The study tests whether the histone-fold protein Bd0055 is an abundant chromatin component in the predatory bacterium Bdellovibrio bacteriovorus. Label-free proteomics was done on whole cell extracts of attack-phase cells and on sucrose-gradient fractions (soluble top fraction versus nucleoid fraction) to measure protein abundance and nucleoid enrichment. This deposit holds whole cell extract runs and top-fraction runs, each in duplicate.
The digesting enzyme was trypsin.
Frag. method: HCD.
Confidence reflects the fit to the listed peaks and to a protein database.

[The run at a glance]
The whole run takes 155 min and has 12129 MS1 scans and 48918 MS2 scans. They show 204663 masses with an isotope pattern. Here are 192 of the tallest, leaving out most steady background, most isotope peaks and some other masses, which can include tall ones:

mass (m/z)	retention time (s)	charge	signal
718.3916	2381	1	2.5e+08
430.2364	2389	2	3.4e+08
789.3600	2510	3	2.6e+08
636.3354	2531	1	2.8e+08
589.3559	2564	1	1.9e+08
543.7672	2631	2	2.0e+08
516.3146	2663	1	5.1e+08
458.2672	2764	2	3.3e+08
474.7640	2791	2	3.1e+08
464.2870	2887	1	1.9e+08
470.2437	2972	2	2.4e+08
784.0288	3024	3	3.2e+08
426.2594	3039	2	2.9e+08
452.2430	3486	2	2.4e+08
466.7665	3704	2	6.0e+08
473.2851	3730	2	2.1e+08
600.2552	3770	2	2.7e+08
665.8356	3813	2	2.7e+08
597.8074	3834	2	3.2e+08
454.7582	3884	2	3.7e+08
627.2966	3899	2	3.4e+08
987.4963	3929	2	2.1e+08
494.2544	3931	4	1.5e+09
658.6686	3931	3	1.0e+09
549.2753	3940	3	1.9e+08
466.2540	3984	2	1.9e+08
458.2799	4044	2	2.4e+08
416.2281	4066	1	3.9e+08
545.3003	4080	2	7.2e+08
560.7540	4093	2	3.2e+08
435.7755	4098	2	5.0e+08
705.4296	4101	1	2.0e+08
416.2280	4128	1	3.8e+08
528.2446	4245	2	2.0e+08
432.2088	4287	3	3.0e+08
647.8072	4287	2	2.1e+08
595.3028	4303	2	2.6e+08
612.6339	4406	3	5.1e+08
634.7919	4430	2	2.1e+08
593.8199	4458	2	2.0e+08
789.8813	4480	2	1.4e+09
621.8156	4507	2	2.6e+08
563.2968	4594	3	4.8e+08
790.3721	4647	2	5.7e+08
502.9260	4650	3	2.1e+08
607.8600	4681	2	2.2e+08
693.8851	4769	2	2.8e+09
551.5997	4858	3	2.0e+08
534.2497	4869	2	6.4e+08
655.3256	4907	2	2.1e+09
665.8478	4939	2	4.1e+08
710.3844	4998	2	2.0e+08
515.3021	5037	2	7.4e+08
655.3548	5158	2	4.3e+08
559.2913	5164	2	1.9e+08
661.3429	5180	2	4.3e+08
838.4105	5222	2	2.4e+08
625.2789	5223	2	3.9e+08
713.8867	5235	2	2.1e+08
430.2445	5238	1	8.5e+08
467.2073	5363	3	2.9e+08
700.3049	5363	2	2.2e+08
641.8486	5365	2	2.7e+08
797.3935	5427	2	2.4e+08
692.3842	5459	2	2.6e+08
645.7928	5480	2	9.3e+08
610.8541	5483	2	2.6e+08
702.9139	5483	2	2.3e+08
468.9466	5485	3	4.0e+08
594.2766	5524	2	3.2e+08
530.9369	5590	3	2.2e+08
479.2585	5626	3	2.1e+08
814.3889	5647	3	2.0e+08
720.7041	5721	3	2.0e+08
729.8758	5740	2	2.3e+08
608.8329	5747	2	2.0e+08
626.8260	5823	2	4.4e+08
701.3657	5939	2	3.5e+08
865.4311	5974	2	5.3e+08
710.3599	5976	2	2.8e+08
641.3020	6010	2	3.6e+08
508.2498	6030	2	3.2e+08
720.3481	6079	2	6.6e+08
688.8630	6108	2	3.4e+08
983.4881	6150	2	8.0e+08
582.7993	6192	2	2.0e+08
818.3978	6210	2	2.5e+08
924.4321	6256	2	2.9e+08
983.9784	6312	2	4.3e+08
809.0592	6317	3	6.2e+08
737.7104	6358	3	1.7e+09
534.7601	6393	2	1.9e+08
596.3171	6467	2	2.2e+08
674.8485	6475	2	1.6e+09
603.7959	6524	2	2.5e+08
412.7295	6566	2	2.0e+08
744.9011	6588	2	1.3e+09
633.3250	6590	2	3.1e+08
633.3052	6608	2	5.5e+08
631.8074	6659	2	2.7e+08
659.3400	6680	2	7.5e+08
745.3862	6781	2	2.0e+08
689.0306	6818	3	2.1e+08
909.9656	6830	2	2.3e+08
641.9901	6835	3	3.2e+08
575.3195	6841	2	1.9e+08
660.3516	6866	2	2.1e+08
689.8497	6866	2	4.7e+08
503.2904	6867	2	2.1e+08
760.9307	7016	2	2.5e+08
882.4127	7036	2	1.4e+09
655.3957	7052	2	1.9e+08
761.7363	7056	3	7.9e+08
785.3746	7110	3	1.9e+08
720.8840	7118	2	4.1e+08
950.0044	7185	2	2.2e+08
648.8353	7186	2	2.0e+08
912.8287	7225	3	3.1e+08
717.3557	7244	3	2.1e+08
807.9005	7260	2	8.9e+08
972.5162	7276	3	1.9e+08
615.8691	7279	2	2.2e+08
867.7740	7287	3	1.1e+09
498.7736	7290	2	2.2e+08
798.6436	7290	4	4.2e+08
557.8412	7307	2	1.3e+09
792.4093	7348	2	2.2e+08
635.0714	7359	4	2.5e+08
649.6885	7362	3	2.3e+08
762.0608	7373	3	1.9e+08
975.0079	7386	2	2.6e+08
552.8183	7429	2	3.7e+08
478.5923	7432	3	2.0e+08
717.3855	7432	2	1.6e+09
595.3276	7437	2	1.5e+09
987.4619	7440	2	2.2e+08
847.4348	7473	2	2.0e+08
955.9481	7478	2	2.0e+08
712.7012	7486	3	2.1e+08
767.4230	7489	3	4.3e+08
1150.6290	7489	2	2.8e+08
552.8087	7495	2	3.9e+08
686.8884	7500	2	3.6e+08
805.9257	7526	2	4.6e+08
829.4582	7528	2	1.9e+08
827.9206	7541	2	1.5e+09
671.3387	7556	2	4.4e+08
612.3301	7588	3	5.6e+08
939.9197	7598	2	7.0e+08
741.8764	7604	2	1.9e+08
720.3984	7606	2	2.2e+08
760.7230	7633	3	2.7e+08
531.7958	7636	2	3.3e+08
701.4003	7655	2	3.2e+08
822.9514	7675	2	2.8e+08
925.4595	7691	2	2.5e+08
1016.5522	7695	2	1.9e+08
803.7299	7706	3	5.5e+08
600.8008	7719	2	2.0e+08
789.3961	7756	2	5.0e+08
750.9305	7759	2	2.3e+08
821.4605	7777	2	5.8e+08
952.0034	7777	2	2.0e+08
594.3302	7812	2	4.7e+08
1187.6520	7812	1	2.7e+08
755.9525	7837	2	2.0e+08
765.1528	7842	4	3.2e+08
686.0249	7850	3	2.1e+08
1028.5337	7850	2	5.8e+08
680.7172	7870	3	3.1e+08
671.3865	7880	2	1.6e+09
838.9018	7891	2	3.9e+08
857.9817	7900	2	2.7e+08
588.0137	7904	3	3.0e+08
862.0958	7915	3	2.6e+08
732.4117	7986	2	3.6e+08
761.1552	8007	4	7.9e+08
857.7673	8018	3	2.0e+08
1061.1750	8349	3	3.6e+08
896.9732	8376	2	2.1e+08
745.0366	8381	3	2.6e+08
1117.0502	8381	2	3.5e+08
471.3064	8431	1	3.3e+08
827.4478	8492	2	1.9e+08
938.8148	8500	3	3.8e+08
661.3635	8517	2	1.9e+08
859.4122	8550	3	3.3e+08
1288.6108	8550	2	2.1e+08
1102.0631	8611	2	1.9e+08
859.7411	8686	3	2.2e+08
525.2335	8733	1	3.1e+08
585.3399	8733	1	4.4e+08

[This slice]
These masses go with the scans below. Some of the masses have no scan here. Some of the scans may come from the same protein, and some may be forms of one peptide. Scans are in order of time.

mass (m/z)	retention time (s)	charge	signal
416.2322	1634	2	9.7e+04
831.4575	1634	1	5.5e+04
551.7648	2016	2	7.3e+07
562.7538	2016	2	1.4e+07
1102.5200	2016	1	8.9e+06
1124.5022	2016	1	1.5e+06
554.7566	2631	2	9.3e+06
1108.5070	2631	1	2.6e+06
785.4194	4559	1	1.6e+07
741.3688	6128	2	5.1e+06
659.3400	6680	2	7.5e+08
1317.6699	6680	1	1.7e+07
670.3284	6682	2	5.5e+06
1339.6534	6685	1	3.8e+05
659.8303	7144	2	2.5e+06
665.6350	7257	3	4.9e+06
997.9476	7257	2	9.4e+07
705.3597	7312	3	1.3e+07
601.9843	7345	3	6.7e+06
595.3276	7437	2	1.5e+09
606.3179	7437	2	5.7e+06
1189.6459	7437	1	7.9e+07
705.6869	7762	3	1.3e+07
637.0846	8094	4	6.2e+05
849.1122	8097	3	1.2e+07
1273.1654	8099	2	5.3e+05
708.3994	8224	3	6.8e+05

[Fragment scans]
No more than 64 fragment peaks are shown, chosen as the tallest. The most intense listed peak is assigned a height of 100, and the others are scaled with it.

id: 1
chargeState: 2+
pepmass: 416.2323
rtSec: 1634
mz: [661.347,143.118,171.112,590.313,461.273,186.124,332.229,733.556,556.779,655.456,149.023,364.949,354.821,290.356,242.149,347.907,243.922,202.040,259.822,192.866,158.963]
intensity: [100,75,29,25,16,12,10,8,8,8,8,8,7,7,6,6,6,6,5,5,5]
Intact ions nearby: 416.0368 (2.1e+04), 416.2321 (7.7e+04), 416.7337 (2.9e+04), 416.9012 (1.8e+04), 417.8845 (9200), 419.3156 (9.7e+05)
Peptide candidates:
1. AVAEEGKK	99%
Annotated peaks: 332.229 -> y3, 461.273 -> y4, 590.313 -> y5, 661.347 -> y6, 171.112 -> b2, 242.149 -> b3, 143.118 -> a2, 186.124 -> internal-GK

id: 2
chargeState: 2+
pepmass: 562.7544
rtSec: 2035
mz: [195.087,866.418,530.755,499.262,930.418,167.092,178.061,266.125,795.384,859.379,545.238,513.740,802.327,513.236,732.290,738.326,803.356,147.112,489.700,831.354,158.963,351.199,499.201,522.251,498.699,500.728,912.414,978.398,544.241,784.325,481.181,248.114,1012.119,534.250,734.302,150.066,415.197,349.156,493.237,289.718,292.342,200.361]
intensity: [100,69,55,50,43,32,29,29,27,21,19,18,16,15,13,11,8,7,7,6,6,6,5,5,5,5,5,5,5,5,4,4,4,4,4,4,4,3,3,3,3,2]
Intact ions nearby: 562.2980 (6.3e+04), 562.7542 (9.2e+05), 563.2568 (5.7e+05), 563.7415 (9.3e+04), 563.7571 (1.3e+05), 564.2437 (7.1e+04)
Peptide candidates:
1. GHATVDEVM(+15.99)K plus a sodium ion in place of a proton (+21.982 Da), site not determined	90%
Annotated peaks: 147.112 -> y1, 522.251 -> y4, 859.379 -> y7, 930.418 -> y8, 534.250 -> y9²⁺, 195.087 -> b2, 266.125 -> b3, 732.290 -> b7, 831.354 -> b8, 978.398 -> b9, 489.700 -> b9²⁺, 795.384 -> y7-CH4SO, 866.418 -> y8-CH4SO, 912.414 -> y8-H2O, 248.114 -> b3-H2O, 349.156 -> b4-H2O, 167.092 -> a2, 530.755 -> prec-CH4SO²⁺

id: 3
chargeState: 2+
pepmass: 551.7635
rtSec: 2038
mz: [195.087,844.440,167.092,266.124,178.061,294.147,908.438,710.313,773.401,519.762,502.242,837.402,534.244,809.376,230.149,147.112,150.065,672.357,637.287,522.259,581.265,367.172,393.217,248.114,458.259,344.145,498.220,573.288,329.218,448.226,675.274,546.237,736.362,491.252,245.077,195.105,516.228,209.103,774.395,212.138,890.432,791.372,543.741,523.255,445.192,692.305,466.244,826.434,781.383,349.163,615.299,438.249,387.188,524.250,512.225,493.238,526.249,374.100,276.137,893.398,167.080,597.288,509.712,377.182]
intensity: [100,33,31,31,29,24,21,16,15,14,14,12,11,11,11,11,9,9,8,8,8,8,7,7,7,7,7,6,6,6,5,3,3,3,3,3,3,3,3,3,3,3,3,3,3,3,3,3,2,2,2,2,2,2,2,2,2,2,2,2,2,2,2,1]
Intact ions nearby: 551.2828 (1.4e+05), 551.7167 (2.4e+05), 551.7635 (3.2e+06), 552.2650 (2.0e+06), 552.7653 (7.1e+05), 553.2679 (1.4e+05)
Against scan 2, the neutral mass is about 21.98 Da lighter. The peaks in common include that scan's b2, b3, y1 and y4. Moved by the same mass, divided by the ion's charge: that scan's b7 to 710.313, b8 to 809.376, y7 to 837.402, y8 to 908.438, y9²⁺ to 523.255.
Peptide candidates:
1. GHATVDEVM(+15.99)K	99%
Annotated peaks: 147.112 -> y1, 294.147 -> y2, 393.217 -> y3, 522.259 -> y4, 637.287 -> y5, 736.362 -> y6, 837.402 -> y7, 908.438 -> y8, 523.255 -> y9²⁺, 195.087 -> b2, 266.124 -> b3, 367.172 -> b4, 466.244 -> b5, 581.265 -> b6, 710.313 -> b7, 809.376 -> b8, 230.149 -> y2-CH4SO, 276.137 -> y2-H2O, 329.218 -> y3-CH4SO, 458.259 -> y4-CH4SO, 573.288 -> y5-CH4SO, 672.357 -> y6-CH4SO, 773.401 -> y7-CH4SO, 844.440 -> y8-CH4SO, 890.432 -> y8-H2O, 491.252 -> y9-CH4SO²⁺, 248.114 -> b3-H2O, 349.163 -> b4-H2O, 448.226 -> b5-H2O, 692.305 -> b7-H2O, 791.372 -> b8-H2O, 167.092 -> a2, 781.383 -> a8, 519.762 -> prec-CH4SO²⁺, 209.103 -> internal-HA, 245.077 -> internal-DE, 344.145 -> internal-VDE, 387.188 -> internal-ATVD, 445.192 -> internal-TVDE

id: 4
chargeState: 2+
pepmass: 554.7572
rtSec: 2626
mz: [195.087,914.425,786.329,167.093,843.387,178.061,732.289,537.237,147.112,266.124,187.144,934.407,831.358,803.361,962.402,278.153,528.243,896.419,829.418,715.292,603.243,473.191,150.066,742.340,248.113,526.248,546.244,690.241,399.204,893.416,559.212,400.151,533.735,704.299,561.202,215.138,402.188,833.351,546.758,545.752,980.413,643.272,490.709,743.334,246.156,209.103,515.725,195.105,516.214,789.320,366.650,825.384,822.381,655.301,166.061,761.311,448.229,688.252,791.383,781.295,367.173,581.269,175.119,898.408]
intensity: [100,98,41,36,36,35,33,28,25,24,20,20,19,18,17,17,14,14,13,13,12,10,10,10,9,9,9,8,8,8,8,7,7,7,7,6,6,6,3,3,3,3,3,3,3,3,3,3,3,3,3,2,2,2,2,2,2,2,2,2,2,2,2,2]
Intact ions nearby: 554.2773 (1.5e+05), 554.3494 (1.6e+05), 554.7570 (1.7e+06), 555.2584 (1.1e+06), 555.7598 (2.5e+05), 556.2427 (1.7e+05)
Relative to scan 2, this peptide measures about 15.99 Da lighter. Shared peaks include scan 2's b2, b3, b7, b8 and y1. Moved by the same mass, divided by the ion's charge: that scan's b9 to 962.402, y7 to 843.387, y8 to 914.425, y9²⁺ to 526.248.
Peptide candidates:
1. GHATVDEVMK and a sodium ion in place of a proton (+21.982 Da), position not fixed by the fragments	90%
Annotated peaks: 147.112 -> y1, 278.153 -> y2, 528.243 -> y4, 643.272 -> y5, 742.340 -> y6, 843.387 -> y7, 914.425 -> y8, 526.248 -> y9²⁺, 195.087 -> b2, 266.124 -> b3, 367.173 -> b4, 581.269 -> b6, 732.289 -> b7, 366.650 -> b7²⁺, 831.358 -> b8, 962.402 -> b9, 825.384 -> y7-H2O, 896.419 -> y8-H2O, 248.113 -> b3-H2O, 448.229 -> b5-H2O, 167.093 -> a2, 704.299 -> a7, 803.361 -> a8, 934.407 -> a9, 545.752 -> prec-H2O²⁺, 546.244 -> prec-NH3²⁺, 209.103 -> internal-HA

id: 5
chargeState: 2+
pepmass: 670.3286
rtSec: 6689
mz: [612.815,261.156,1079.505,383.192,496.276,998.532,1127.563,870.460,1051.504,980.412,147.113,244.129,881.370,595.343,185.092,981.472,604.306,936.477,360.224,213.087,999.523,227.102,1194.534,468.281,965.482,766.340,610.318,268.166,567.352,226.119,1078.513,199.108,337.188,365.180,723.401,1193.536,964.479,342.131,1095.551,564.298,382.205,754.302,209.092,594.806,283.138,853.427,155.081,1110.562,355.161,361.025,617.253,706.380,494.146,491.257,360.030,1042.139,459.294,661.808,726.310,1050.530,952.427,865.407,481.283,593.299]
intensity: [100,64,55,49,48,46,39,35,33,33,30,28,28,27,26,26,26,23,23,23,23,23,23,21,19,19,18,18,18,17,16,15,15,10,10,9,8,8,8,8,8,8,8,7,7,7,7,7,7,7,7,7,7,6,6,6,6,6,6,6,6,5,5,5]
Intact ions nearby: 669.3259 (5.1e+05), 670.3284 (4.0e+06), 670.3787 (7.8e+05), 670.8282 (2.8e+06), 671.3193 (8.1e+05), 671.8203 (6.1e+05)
Peptide candidates:
1. DPEQFIEVVNK + a sodium ion in place of a proton (+21.982 Da) (site open)	90%
Annotated peaks: 147.113 -> y1, 261.156 -> y2, 360.224 -> y3, 459.294 -> y4, 610.318 -> y5, 723.401 -> y6, 870.460 -> y7, 998.532 -> y8, 1127.563 -> y9, 564.298 -> y9²⁺, 612.815 -> y10²⁺, 213.087 -> b2, 342.131 -> b3, 617.253 -> b5, 881.370 -> b7, 1079.505 -> b9, 1193.536 -> b10, 244.129 -> y2-NH3, 593.299 -> y5-NH3, 706.380 -> y6-NH3, 853.427 -> y7-NH3, 491.257 -> y8-NH3²⁺, 1110.562 -> y9-NH3, 604.306 -> y10-NH3²⁺, 185.092 -> a2, 1051.504 -> a9, 661.808 -> prec-NH3²⁺, 199.108 -> internal-PE-CO, 209.092 -> internal-PE-H2O, 227.102 -> internal-PE, 355.161 -> internal-PEQ, 766.340 -> internal-PEQFIE(+21.98)

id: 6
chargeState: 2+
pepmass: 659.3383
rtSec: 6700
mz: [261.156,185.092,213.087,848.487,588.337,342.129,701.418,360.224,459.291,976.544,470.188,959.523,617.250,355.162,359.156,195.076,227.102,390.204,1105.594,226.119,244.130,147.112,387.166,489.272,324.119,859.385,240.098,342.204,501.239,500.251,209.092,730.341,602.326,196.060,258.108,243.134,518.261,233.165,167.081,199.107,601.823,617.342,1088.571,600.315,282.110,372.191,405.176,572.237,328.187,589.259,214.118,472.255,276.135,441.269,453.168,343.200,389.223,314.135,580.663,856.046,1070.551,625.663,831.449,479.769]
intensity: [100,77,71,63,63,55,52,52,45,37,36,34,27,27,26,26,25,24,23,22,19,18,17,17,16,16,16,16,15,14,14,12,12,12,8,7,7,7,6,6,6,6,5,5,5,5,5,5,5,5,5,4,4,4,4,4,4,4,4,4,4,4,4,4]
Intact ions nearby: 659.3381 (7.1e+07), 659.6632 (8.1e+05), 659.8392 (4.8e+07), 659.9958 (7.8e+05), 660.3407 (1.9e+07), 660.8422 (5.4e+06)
Relative to scan 5, this peptide measures about 21.98 Da lighter. The peaks in common include scan 5's b2, b3, b5, y1, y2, y3 and y4. Moved by the same mass: scan 5's b7 to 859.385, y5 to 588.337, y6 to 701.418, y7 to 848.487, y8 to 976.544.
Peptide candidates:
1. DPEQFIEVVNK	99%
Annotated peaks: 147.112 -> y1, 261.156 -> y2, 360.224 -> y3, 459.291 -> y4, 588.337 -> y5, 701.418 -> y6, 848.487 -> y7, 976.544 -> y8, 1105.594 -> y9, 601.823 -> y10²⁺, 213.087 -> b2, 342.129 -> b3, 470.188 -> b4, 617.250 -> b5, 730.341 -> b6, 859.385 -> b7, 244.130 -> y2-NH3, 343.200 -> y3-NH3, 342.204 -> y6-H2O²⁺, 959.523 -> y8-NH3, 479.769 -> y8-H2O²⁺, 1088.571 -> y9-NH3, 195.076 -> b2-H2O, 324.119 -> b3-H2O, 185.092 -> a2, 314.135 -> a3, 589.259 -> a5, 199.107 -> internal-PE-CO, 209.092 -> internal-PE-H2O, 214.118 -> internal-VN, 227.102 -> internal-PE, 240.098 -> internal-EQ-H2O, 243.134 -> internal-IE, 258.108 -> internal-EQ, 276.135 -> internal-QF, 328.187 -> internal-EVV, 355.162 -> internal-PEQ, 372.191 -> internal-FIE-H2O, 387.166 -> internal-EQF-H2O, 390.204 -> internal-FIE, 405.176 -> internal-EQF, 441.269 -> internal-IEVV, 489.272 -> internal-FIEV, 518.261 -> internal-EQFI

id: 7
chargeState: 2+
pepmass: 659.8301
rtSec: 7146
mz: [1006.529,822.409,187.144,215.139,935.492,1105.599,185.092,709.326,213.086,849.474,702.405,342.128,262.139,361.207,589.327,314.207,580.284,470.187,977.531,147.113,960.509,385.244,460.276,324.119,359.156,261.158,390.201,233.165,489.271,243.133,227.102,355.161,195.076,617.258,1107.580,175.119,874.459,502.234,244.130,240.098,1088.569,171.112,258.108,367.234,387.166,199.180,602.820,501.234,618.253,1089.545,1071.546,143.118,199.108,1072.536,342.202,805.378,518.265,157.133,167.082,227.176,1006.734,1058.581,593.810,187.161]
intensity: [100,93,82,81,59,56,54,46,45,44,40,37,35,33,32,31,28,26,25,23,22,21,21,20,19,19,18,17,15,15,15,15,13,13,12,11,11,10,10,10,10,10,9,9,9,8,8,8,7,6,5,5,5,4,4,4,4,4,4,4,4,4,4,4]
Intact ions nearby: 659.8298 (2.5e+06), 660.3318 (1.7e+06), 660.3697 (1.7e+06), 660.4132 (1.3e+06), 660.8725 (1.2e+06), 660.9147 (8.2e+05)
Against scan 6, this peptide measures about 0.98 Da heavier. The peaks in common include scan 6's b2, b3, b4, b5 and y1. Moved by the same mass: that scan's y2 to 262.139, y3 to 361.207, y4 to 460.276, y5 to 589.327, y6 to 702.405.
Peptide candidates:
1. DPEQFIEVVN(+0.98)K	99%
Annotated peaks: 147.113 -> y1, 262.139 -> y2, 361.207 -> y3, 460.276 -> y4, 589.327 -> y5, 702.405 -> y6, 849.474 -> y7, 977.531 -> y8, 489.271 -> y8²⁺, 213.086 -> b2, 342.128 -> b3, 470.187 -> b4, 617.258 -> b5, 244.130 -> y2-H2O, 960.509 -> y8-NH3, 1088.569 -> y9-H2O, 1089.545 -> y9-NH3, 593.810 -> y10-NH3²⁺, 195.076 -> b2-H2O, 324.119 -> b3-H2O, 185.092 -> a2, 342.202 -> internal-IEV, 355.161 -> internal-PEQ, 390.201 -> internal-FIE

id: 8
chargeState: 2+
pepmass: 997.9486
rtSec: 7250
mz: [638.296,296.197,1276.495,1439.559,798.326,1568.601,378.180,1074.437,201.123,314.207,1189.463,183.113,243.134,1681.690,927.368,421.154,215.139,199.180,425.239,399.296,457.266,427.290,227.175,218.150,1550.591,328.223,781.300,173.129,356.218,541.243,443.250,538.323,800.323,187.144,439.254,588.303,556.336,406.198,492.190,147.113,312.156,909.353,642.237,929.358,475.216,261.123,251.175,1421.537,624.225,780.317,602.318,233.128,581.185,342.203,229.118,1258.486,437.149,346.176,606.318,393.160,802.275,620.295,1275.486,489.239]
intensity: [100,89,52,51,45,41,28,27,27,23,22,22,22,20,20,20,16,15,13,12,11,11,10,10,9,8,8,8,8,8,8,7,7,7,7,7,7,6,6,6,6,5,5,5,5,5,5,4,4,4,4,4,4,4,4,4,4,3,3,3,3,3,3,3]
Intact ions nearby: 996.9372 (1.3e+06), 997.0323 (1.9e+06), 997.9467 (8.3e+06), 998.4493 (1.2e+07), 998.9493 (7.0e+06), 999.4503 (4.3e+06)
Peptide candidates:
1. VTIIEYSDFEC(+57.02)PYC(+57.02)AK	99%
Annotated peaks: 147.113 -> y1, 218.150 -> y2, 378.180 -> y3, 541.243 -> y4, 638.296 -> y5, 798.326 -> y6, 927.368 -> y7, 1074.437 -> y8, 1189.463 -> y9, 1276.495 -> y10, 1439.559 -> y11, 1568.601 -> y12, 1681.690 -> y13, 201.123 -> b2, 314.207 -> b3, 427.290 -> b4, 556.336 -> b5, 781.300 -> y6-NH3, 909.353 -> y7-H2O, 1258.486 -> y10-H2O, 1421.537 -> y11-H2O, 1550.591 -> y12-H2O, 183.113 -> b2-H2O, 296.197 -> b3-H2O, 538.323 -> b5-H2O, 173.129 -> a2, 399.296 -> a4, 187.144 -> internal-TI-CO, 199.180 -> internal-II-CO, 215.139 -> internal-TI, 227.175 -> internal-II, 233.128 -> internal-PY-CO, 243.134 -> internal-IE, 261.123 -> internal-PY, 328.223 -> internal-TII, 356.218 -> internal-IIE, 406.198 -> internal-IEY, 421.154 -> internal-C(+57.02)PY, 437.149 -> internal-FEC(+57.02), 457.266 -> internal-TIIE, 492.190 -> internal-PYC(+57.02)A, 581.185 -> internal-C(+57.02)PYC(+57.02)

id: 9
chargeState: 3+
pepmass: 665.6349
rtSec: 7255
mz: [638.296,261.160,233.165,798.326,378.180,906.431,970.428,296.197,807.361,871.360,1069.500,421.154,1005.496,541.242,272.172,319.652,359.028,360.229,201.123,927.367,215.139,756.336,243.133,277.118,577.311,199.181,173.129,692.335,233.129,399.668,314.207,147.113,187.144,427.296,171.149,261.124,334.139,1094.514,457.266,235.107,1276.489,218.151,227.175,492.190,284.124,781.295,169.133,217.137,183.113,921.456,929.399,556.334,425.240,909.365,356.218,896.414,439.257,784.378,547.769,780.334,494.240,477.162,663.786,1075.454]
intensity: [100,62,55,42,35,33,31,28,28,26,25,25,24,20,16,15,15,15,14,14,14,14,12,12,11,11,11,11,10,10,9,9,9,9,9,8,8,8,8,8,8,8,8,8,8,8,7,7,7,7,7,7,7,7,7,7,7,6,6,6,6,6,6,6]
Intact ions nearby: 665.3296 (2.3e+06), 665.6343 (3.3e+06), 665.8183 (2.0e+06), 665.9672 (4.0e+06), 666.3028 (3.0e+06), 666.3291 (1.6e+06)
Same neutral mass as scan 8, in a different charge state and at about the same time. Recurring here: scan 8's y1, y2, y3, y4, y5, y6, y7 and y10.
Peptide candidates:
1. VTIIEYSDFEC(+57.02)PYC(+57.02)AK	99%
Annotated peaks: 147.113 -> y1, 218.151 -> y2, 378.180 -> y3, 541.242 -> y4, 638.296 -> y5, 319.652 -> y5²⁺, 798.326 -> y6, 399.668 -> y6²⁺, 927.367 -> y7, 1276.489 -> y10, 201.123 -> b2, 314.207 -> b3, 427.296 -> b4, 556.334 -> b5, 921.456 -> b8, 781.295 -> y6-NH3, 909.365 -> y7-H2O, 183.113 -> b2-H2O, 296.197 -> b3-H2O, 173.129 -> a2, 356.218 -> internal-IIE, 421.154 -> internal-C(+57.02)PY, 457.266 -> internal-TIIE, 492.190 -> internal-PYC(+57.02)A
Probable co-eluting peptide: FLVVDDFATM(+15.99)R [z=2] - 261.160 -> b2, 360.229 -> b3, 494.240 -> y4, 756.336 -> y6, 871.360 -> y7, 970.428 -> y8, 1069.500 -> y9

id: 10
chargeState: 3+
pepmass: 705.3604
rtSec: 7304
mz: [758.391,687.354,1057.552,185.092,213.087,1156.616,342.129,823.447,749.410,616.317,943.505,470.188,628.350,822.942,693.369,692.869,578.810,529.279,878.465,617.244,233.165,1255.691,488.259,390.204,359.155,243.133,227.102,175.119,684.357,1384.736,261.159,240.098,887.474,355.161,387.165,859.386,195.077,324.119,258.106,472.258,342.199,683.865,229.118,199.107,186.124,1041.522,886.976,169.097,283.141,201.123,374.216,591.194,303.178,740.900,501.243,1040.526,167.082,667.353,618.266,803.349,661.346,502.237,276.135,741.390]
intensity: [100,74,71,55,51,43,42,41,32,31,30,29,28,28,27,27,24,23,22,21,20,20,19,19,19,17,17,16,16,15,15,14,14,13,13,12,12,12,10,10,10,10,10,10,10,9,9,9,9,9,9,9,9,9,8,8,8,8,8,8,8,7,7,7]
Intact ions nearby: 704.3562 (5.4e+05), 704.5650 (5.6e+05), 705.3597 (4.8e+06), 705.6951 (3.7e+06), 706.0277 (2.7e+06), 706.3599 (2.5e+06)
Against scan 6, the neutral mass is about 796.40 Da heavier. Shared peaks include that scan's b2, b3, b4 and b7. Moved by the same mass: scan 6's y1 to 943.505 (y8 here), y2 to 1057.552 (y9 here), y3 to 1156.616 (y10 here), y4 to 1255.691 (y11 here), y5 to 1384.736 (y12 here).
Peptide candidates:
1. DPEQFIEVVNK(+57.02)AAQNAQR	90%
Annotated peaks: 175.119 -> y1, 303.178 -> y2, 374.216 -> y3, 488.259 -> y4, 616.317 -> y5, 687.354 -> y6, 758.391 -> y7, 943.505 -> y8, 472.258 -> y8²⁺, 1057.552 -> y9, 529.279 -> y9²⁺, 1156.616 -> y10, 578.810 -> y10²⁺, 1255.691 -> y11, 628.350 -> y11²⁺, 1384.736 -> y12, 692.869 -> y12²⁺, 749.410 -> y13²⁺, 822.942 -> y14²⁺, 886.976 -> y15²⁺, 213.087 -> b2, 342.129 -> b3, 470.188 -> b4, 859.386 -> b7, 1040.526 -> y9-NH3, 683.865 -> y12-H2O²⁺, 684.357 -> y12-NH3²⁺, 740.900 -> y13-NH3²⁺, 878.465 -> y15-NH3²⁺, 195.077 -> b2-H2O, 324.119 -> b3-H2O, 185.092 -> a2, 199.107 -> internal-PE-CO, 201.123 -> internal-EV-CO, 227.102 -> internal-PE, 229.118 -> internal-EV, 233.165 -> internal-FI-CO, 243.133 -> internal-IE, 261.159 -> internal-FI, 276.135 -> internal-QF, 355.161 -> internal-PEQ, 390.204 -> internal-FIE, 693.369 -> y12²⁺ 13C, 823.447 -> y14²⁺ 13C, 887.474 -> y15²⁺ 13C, 1041.522 -> y9-NH3 13C

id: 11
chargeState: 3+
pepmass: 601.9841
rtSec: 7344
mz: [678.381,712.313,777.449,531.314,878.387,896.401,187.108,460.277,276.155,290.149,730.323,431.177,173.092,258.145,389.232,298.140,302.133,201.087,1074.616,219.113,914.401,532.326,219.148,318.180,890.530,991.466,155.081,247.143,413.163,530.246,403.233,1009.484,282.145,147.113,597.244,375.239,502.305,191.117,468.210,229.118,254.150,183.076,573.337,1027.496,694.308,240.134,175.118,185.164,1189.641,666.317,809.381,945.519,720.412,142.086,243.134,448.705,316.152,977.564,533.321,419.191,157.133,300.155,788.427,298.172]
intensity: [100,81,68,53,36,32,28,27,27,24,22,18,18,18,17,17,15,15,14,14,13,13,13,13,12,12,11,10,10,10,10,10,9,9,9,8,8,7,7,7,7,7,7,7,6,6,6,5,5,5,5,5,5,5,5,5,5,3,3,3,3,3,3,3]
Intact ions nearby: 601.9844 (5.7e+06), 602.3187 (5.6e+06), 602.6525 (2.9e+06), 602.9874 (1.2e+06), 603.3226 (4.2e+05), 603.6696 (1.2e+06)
Peptide candidates:
1. EAVEK(+58.01)DPSIVFAAIEK	75%
Annotated peaks: 147.113 -> y1, 276.155 -> y2, 460.277 -> y4, 531.314 -> y5, 678.381 -> y6, 777.449 -> y7, 389.232 -> y7²⁺, 890.530 -> y8, 977.564 -> y9, 1074.616 -> y10, 1189.641 -> y11, 201.087 -> b2, 300.155 -> b3, 730.323 -> b6, 914.401 -> b8, 1027.496 -> b9, 258.145 -> y2-H2O, 183.076 -> b2-H2O, 282.145 -> b3-H2O, 712.313 -> b6-H2O, 896.401 -> b8-H2O, 448.705 -> b8-H2O²⁺, 1009.484 -> b9-H2O, 173.092 -> a2, 191.117 -> internal-FA-CO, 219.113 -> internal-FA, 219.148 -> internal-VF-CO, 229.118 -> internal-VE, 243.134 -> internal-IE, 247.143 -> internal-VF, 290.149 -> internal-FAA, 298.140 -> internal-EK(+58.01)-H2O, 302.133 -> internal-K(+58.01)D, 316.152 -> internal-EK(+58.01), 318.180 -> internal-VFA, 403.233 -> internal-FAAI, 413.163 -> internal-EK(+58.01)D-H2O, 431.177 -> internal-EK(+58.01)D, 530.246 -> internal-VEK(+58.01)D

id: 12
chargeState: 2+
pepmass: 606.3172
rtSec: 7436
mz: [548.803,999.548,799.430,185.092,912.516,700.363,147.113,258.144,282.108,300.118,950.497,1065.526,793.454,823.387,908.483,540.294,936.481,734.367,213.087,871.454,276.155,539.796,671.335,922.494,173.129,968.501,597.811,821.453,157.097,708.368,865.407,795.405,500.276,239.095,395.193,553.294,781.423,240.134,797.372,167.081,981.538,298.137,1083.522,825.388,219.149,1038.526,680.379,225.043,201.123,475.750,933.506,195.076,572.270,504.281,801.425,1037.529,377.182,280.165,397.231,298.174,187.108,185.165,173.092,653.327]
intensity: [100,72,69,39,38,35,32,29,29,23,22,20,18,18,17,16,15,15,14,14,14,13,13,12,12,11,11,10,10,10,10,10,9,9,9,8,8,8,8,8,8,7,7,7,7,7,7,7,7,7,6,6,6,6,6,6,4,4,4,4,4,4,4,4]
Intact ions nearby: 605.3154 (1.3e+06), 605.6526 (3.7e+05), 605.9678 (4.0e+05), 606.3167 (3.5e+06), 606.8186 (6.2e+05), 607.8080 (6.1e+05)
Peptide candidates: unidentified

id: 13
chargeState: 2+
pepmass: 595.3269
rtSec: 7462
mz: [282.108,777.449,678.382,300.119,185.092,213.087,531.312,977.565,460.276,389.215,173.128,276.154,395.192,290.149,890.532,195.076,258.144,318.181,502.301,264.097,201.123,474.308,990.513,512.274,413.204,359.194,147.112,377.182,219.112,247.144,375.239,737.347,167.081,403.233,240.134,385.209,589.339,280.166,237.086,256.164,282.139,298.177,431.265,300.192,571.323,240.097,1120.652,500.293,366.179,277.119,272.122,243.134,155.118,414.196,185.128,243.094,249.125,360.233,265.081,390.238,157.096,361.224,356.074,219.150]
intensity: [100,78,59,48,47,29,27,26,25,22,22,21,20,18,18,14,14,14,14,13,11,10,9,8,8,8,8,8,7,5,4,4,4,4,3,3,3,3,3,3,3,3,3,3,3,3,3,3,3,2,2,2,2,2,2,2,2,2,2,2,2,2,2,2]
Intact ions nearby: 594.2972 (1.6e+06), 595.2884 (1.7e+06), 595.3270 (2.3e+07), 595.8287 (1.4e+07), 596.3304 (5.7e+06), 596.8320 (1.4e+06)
Peptide candidates:
1. DPSIVFAAIEK	99%
Annotated peaks: 147.112 -> y1, 276.154 -> y2, 460.276 -> y4, 531.312 -> y5, 678.382 -> y6, 777.449 -> y7, 890.532 -> y8, 977.565 -> y9, 213.087 -> b2, 300.119 -> b3, 413.204 -> b4, 512.274 -> b5, 258.144 -> y2-H2O, 195.076 -> b2-H2O, 282.108 -> b3-H2O, 395.192 -> b4-H2O, 185.092 -> a2, 272.122 -> a3, 385.209 -> a4, 173.128 -> internal-SI-CO, 185.128 -> internal-AI, 201.123 -> internal-SI, 219.112 -> internal-FA, 219.150 -> internal-VF-CO, 243.134 -> internal-IE, 247.144 -> internal-VF, 256.164 -> internal-AAI, 280.166 -> internal-PSI-H2O, 290.149 -> internal-FAA, 298.177 -> internal-PSI, 300.192 -> internal-SIV, 318.181 -> internal-VFA, 389.215 -> internal-VFAA, 403.233 -> internal-FAAI, 431.265 -> internal-IVFA

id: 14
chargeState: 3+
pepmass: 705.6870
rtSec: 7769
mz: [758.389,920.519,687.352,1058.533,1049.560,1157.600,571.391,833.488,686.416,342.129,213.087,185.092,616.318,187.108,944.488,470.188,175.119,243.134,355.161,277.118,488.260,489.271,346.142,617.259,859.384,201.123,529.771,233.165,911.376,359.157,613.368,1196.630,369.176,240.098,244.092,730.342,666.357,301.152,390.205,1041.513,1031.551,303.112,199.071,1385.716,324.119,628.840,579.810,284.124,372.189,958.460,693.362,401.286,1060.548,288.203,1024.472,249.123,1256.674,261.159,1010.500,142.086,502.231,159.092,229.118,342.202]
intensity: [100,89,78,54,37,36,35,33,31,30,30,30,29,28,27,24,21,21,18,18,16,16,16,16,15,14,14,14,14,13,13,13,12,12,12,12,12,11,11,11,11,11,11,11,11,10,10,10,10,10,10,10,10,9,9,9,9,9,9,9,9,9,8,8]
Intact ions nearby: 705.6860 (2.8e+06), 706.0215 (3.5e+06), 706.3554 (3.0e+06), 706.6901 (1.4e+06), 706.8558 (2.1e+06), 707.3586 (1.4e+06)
Compared with scan 10, this peptide measures about 0.98 Da heavier. The peaks in common include scan 10's b3, b4, b7, y1, y4, y5, y6 and y7. Shifted by that mass, divided by the ion's charge: that scan's y8 to 944.488, y9 to 1058.533, y9²⁺ to 529.771, y10 to 1157.600, y11 to 1256.674.
Peptide candidates:
1. DPEQFIEVVNK(+58.01)AAQNAQR	75%
Annotated peaks: 175.119 -> y1, 488.260 -> y4, 616.318 -> y5, 687.352 -> y6, 758.389 -> y7, 944.488 -> y8, 1058.533 -> y9, 529.771 -> y9²⁺, 1157.600 -> y10, 1256.674 -> y11, 628.840 -> y11²⁺, 1385.716 -> y12, 693.362 -> y12²⁺, 213.087 -> b2, 342.129 -> b3, 470.188 -> b4, 617.259 -> b5, 730.342 -> b6, 859.384 -> b7, 958.460 -> b8, 1041.513 -> y9-NH3, 324.119 -> b3-H2O, 185.092 -> a2, 201.123 -> internal-EV-CO, 229.118 -> internal-EV, 233.165 -> internal-FI-CO, 243.134 -> internal-IE, 261.159 -> internal-FI, 301.152 -> internal-NK(+58.01), 342.202 -> internal-IEV, 355.161 -> internal-PEQ, 372.189 -> internal-NK(+58.01)A, 390.205 -> internal-FIE, 489.271 -> internal-FIEV, 502.231 -> internal-PEQF

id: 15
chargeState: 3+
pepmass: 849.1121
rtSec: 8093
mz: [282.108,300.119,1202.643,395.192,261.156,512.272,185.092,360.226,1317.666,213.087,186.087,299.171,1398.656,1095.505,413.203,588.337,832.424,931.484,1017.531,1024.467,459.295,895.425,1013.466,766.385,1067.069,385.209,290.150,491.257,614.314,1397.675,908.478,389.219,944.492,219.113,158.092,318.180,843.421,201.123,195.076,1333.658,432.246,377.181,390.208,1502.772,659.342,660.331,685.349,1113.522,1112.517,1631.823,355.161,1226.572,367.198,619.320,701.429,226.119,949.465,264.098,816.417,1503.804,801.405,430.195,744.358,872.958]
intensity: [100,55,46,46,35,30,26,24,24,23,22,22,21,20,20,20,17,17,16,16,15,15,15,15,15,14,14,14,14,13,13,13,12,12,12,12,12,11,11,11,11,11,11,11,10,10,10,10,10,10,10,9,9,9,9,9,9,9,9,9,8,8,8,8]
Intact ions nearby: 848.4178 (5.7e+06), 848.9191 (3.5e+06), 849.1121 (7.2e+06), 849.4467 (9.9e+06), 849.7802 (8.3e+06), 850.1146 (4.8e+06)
Relative to scan 6, the neutral mass is about 1227.65 Da heavier. The peaks in common include that scan's b2, y2, y3, y4, y5 and y6.
Peptide candidates:
1. DPSIVFAAIEK(+57.02)DPEQFIEVVNK	90%
Annotated peaks: 261.156 -> y2, 360.226 -> y3, 459.295 -> y4, 588.337 -> y5, 701.429 -> y6, 1202.643 -> y10, 1317.666 -> y11, 1502.772 -> y12, 1631.823 -> y13, 816.417 -> y13²⁺, 872.958 -> y14²⁺, 908.478 -> y15²⁺, 1017.531 -> y17²⁺, 1067.069 -> y18²⁺, 213.087 -> b2, 300.119 -> b3, 413.203 -> b4, 512.272 -> b5, 659.342 -> b6, 801.405 -> b8, 195.076 -> b2-H2O, 282.108 -> b3-H2O, 395.192 -> b4-H2O, 185.092 -> a2, 385.209 -> a4, 201.123 -> internal-SI, 219.113 -> internal-FA, 290.150 -> internal-FAA, 318.180 -> internal-VFA, 355.161 -> internal-PEQ, 389.219 -> internal-QFI, 430.195 -> internal-EK(+57.02)D, 744.358 -> internal-PEQFIE

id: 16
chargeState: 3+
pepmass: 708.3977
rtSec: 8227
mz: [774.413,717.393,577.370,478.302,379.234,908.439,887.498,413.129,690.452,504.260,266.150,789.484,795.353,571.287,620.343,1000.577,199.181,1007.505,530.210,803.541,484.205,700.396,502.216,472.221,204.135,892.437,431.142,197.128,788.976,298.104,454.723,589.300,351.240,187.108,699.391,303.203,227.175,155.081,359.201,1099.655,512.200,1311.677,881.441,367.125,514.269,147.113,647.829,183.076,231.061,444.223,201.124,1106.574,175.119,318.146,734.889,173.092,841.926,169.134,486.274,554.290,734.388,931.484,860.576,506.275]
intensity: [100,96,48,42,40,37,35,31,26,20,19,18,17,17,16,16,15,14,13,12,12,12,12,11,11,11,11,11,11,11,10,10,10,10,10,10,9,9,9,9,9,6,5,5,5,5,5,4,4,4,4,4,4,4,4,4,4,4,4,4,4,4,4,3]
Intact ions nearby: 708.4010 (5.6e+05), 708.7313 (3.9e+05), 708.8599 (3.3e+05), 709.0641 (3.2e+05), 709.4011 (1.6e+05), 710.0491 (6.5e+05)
Peptide candidates: unknown

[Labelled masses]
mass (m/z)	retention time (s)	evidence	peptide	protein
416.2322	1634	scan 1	AVAEEGKK	Disulfide interchange protein (Q6MPQ8)
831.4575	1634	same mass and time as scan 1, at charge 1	AVAEEGKK	Disulfide interchange protein (Q6MPQ8)
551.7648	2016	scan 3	GHATVDEVM(+15.99)K	Disulfide interchange protein (Q6MPQ8)
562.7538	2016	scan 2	GHATVDEVM(+15.99)K and a sodium ion in place of a proton (+21.982 Da), position not fixed by the fragments	Disulfide interchange protein (Q6MPQ8)
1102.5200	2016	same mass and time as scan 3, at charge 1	GHATVDEVM(+15.99)K	Disulfide interchange protein (Q6MPQ8)
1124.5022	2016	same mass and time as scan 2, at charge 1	GHATVDEVM(+15.99)K and a sodium ion in place of a proton (+21.982 Da), position not fixed by the fragments	Disulfide interchange protein (Q6MPQ8)
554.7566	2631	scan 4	GHATVDEVMK plus a sodium ion in place of a proton (+21.982 Da), site not determined	Disulfide interchange protein (Q6MPQ8)
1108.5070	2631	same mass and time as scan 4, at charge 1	GHATVDEVMK with a sodium ion in place of a proton (+21.982 Da); the site is not settled	Disulfide interchange protein (Q6MPQ8)
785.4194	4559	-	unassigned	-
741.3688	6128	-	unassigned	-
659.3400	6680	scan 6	DPEQFIEVVNK	Disulfide interchange protein (Q6MPQ8)
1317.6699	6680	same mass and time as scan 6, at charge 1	DPEQFIEVVNK	Disulfide interchange protein (Q6MPQ8)
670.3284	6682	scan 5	DPEQFIEVVNK with a sodium ion in place of a proton (+21.982 Da) (unlocalised)	Disulfide interchange protein (Q6MPQ8)
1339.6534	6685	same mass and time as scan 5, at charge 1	DPEQFIEVVNK + a sodium ion in place of a proton (+21.982 Da) (site open)	Disulfide interchange protein (Q6MPQ8)
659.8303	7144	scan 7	DPEQFIEVVN(+0.98)K	Disulfide interchange protein (Q6MPQ8)
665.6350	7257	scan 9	VTIIEYSDFEC(+57.02)PYC(+57.02)AK	Disulfide interchange protein (Q6MPQ8)
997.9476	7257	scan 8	VTIIEYSDFEC(+57.02)PYC(+57.02)AK	Disulfide interchange protein (Q6MPQ8)
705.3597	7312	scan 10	DPEQFIEVVNK(+57.02)AAQNAQR	Disulfide interchange protein (Q6MPQ8)
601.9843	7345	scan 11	EAVEK(+58.01)DPSIVFAAIEK (uncertain)	Disulfide interchange protein (Q6MPQ8), if the peptide is right
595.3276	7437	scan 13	DPSIVFAAIEK	Disulfide interchange protein (Q6MPQ8)
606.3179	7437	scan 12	unassigned	-
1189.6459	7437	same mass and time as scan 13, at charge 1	DPSIVFAAIEK	Disulfide interchange protein (Q6MPQ8)
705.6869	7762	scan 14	DPEQFIEVVNK(+58.01)AAQNAQR (uncertain)	Disulfide interchange protein (Q6MPQ8), if the peptide is right
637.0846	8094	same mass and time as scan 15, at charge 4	DPSIVFAAIEK(+57.02)DPEQFIEVVNK	Disulfide interchange protein (Q6MPQ8)
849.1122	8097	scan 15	DPSIVFAAIEK(+57.02)DPEQFIEVVNK	Disulfide interchange protein (Q6MPQ8)
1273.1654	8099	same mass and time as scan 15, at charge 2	DPSIVFAAIEK(+57.02)DPEQFIEVVNK	Disulfide interchange protein (Q6MPQ8)
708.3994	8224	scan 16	unassigned	-

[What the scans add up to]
- Scans 1, 2, 3, 4, 5, 6, 7, 8, 9, 10, 13 and 15: 7 peptides of Disulfide interchange protein (Bd0789, Q6MPQ8). These scans cover residues 33-61, 67-74 and 101-126 of its 260 residues. Scans 11 and 14 may belong here too.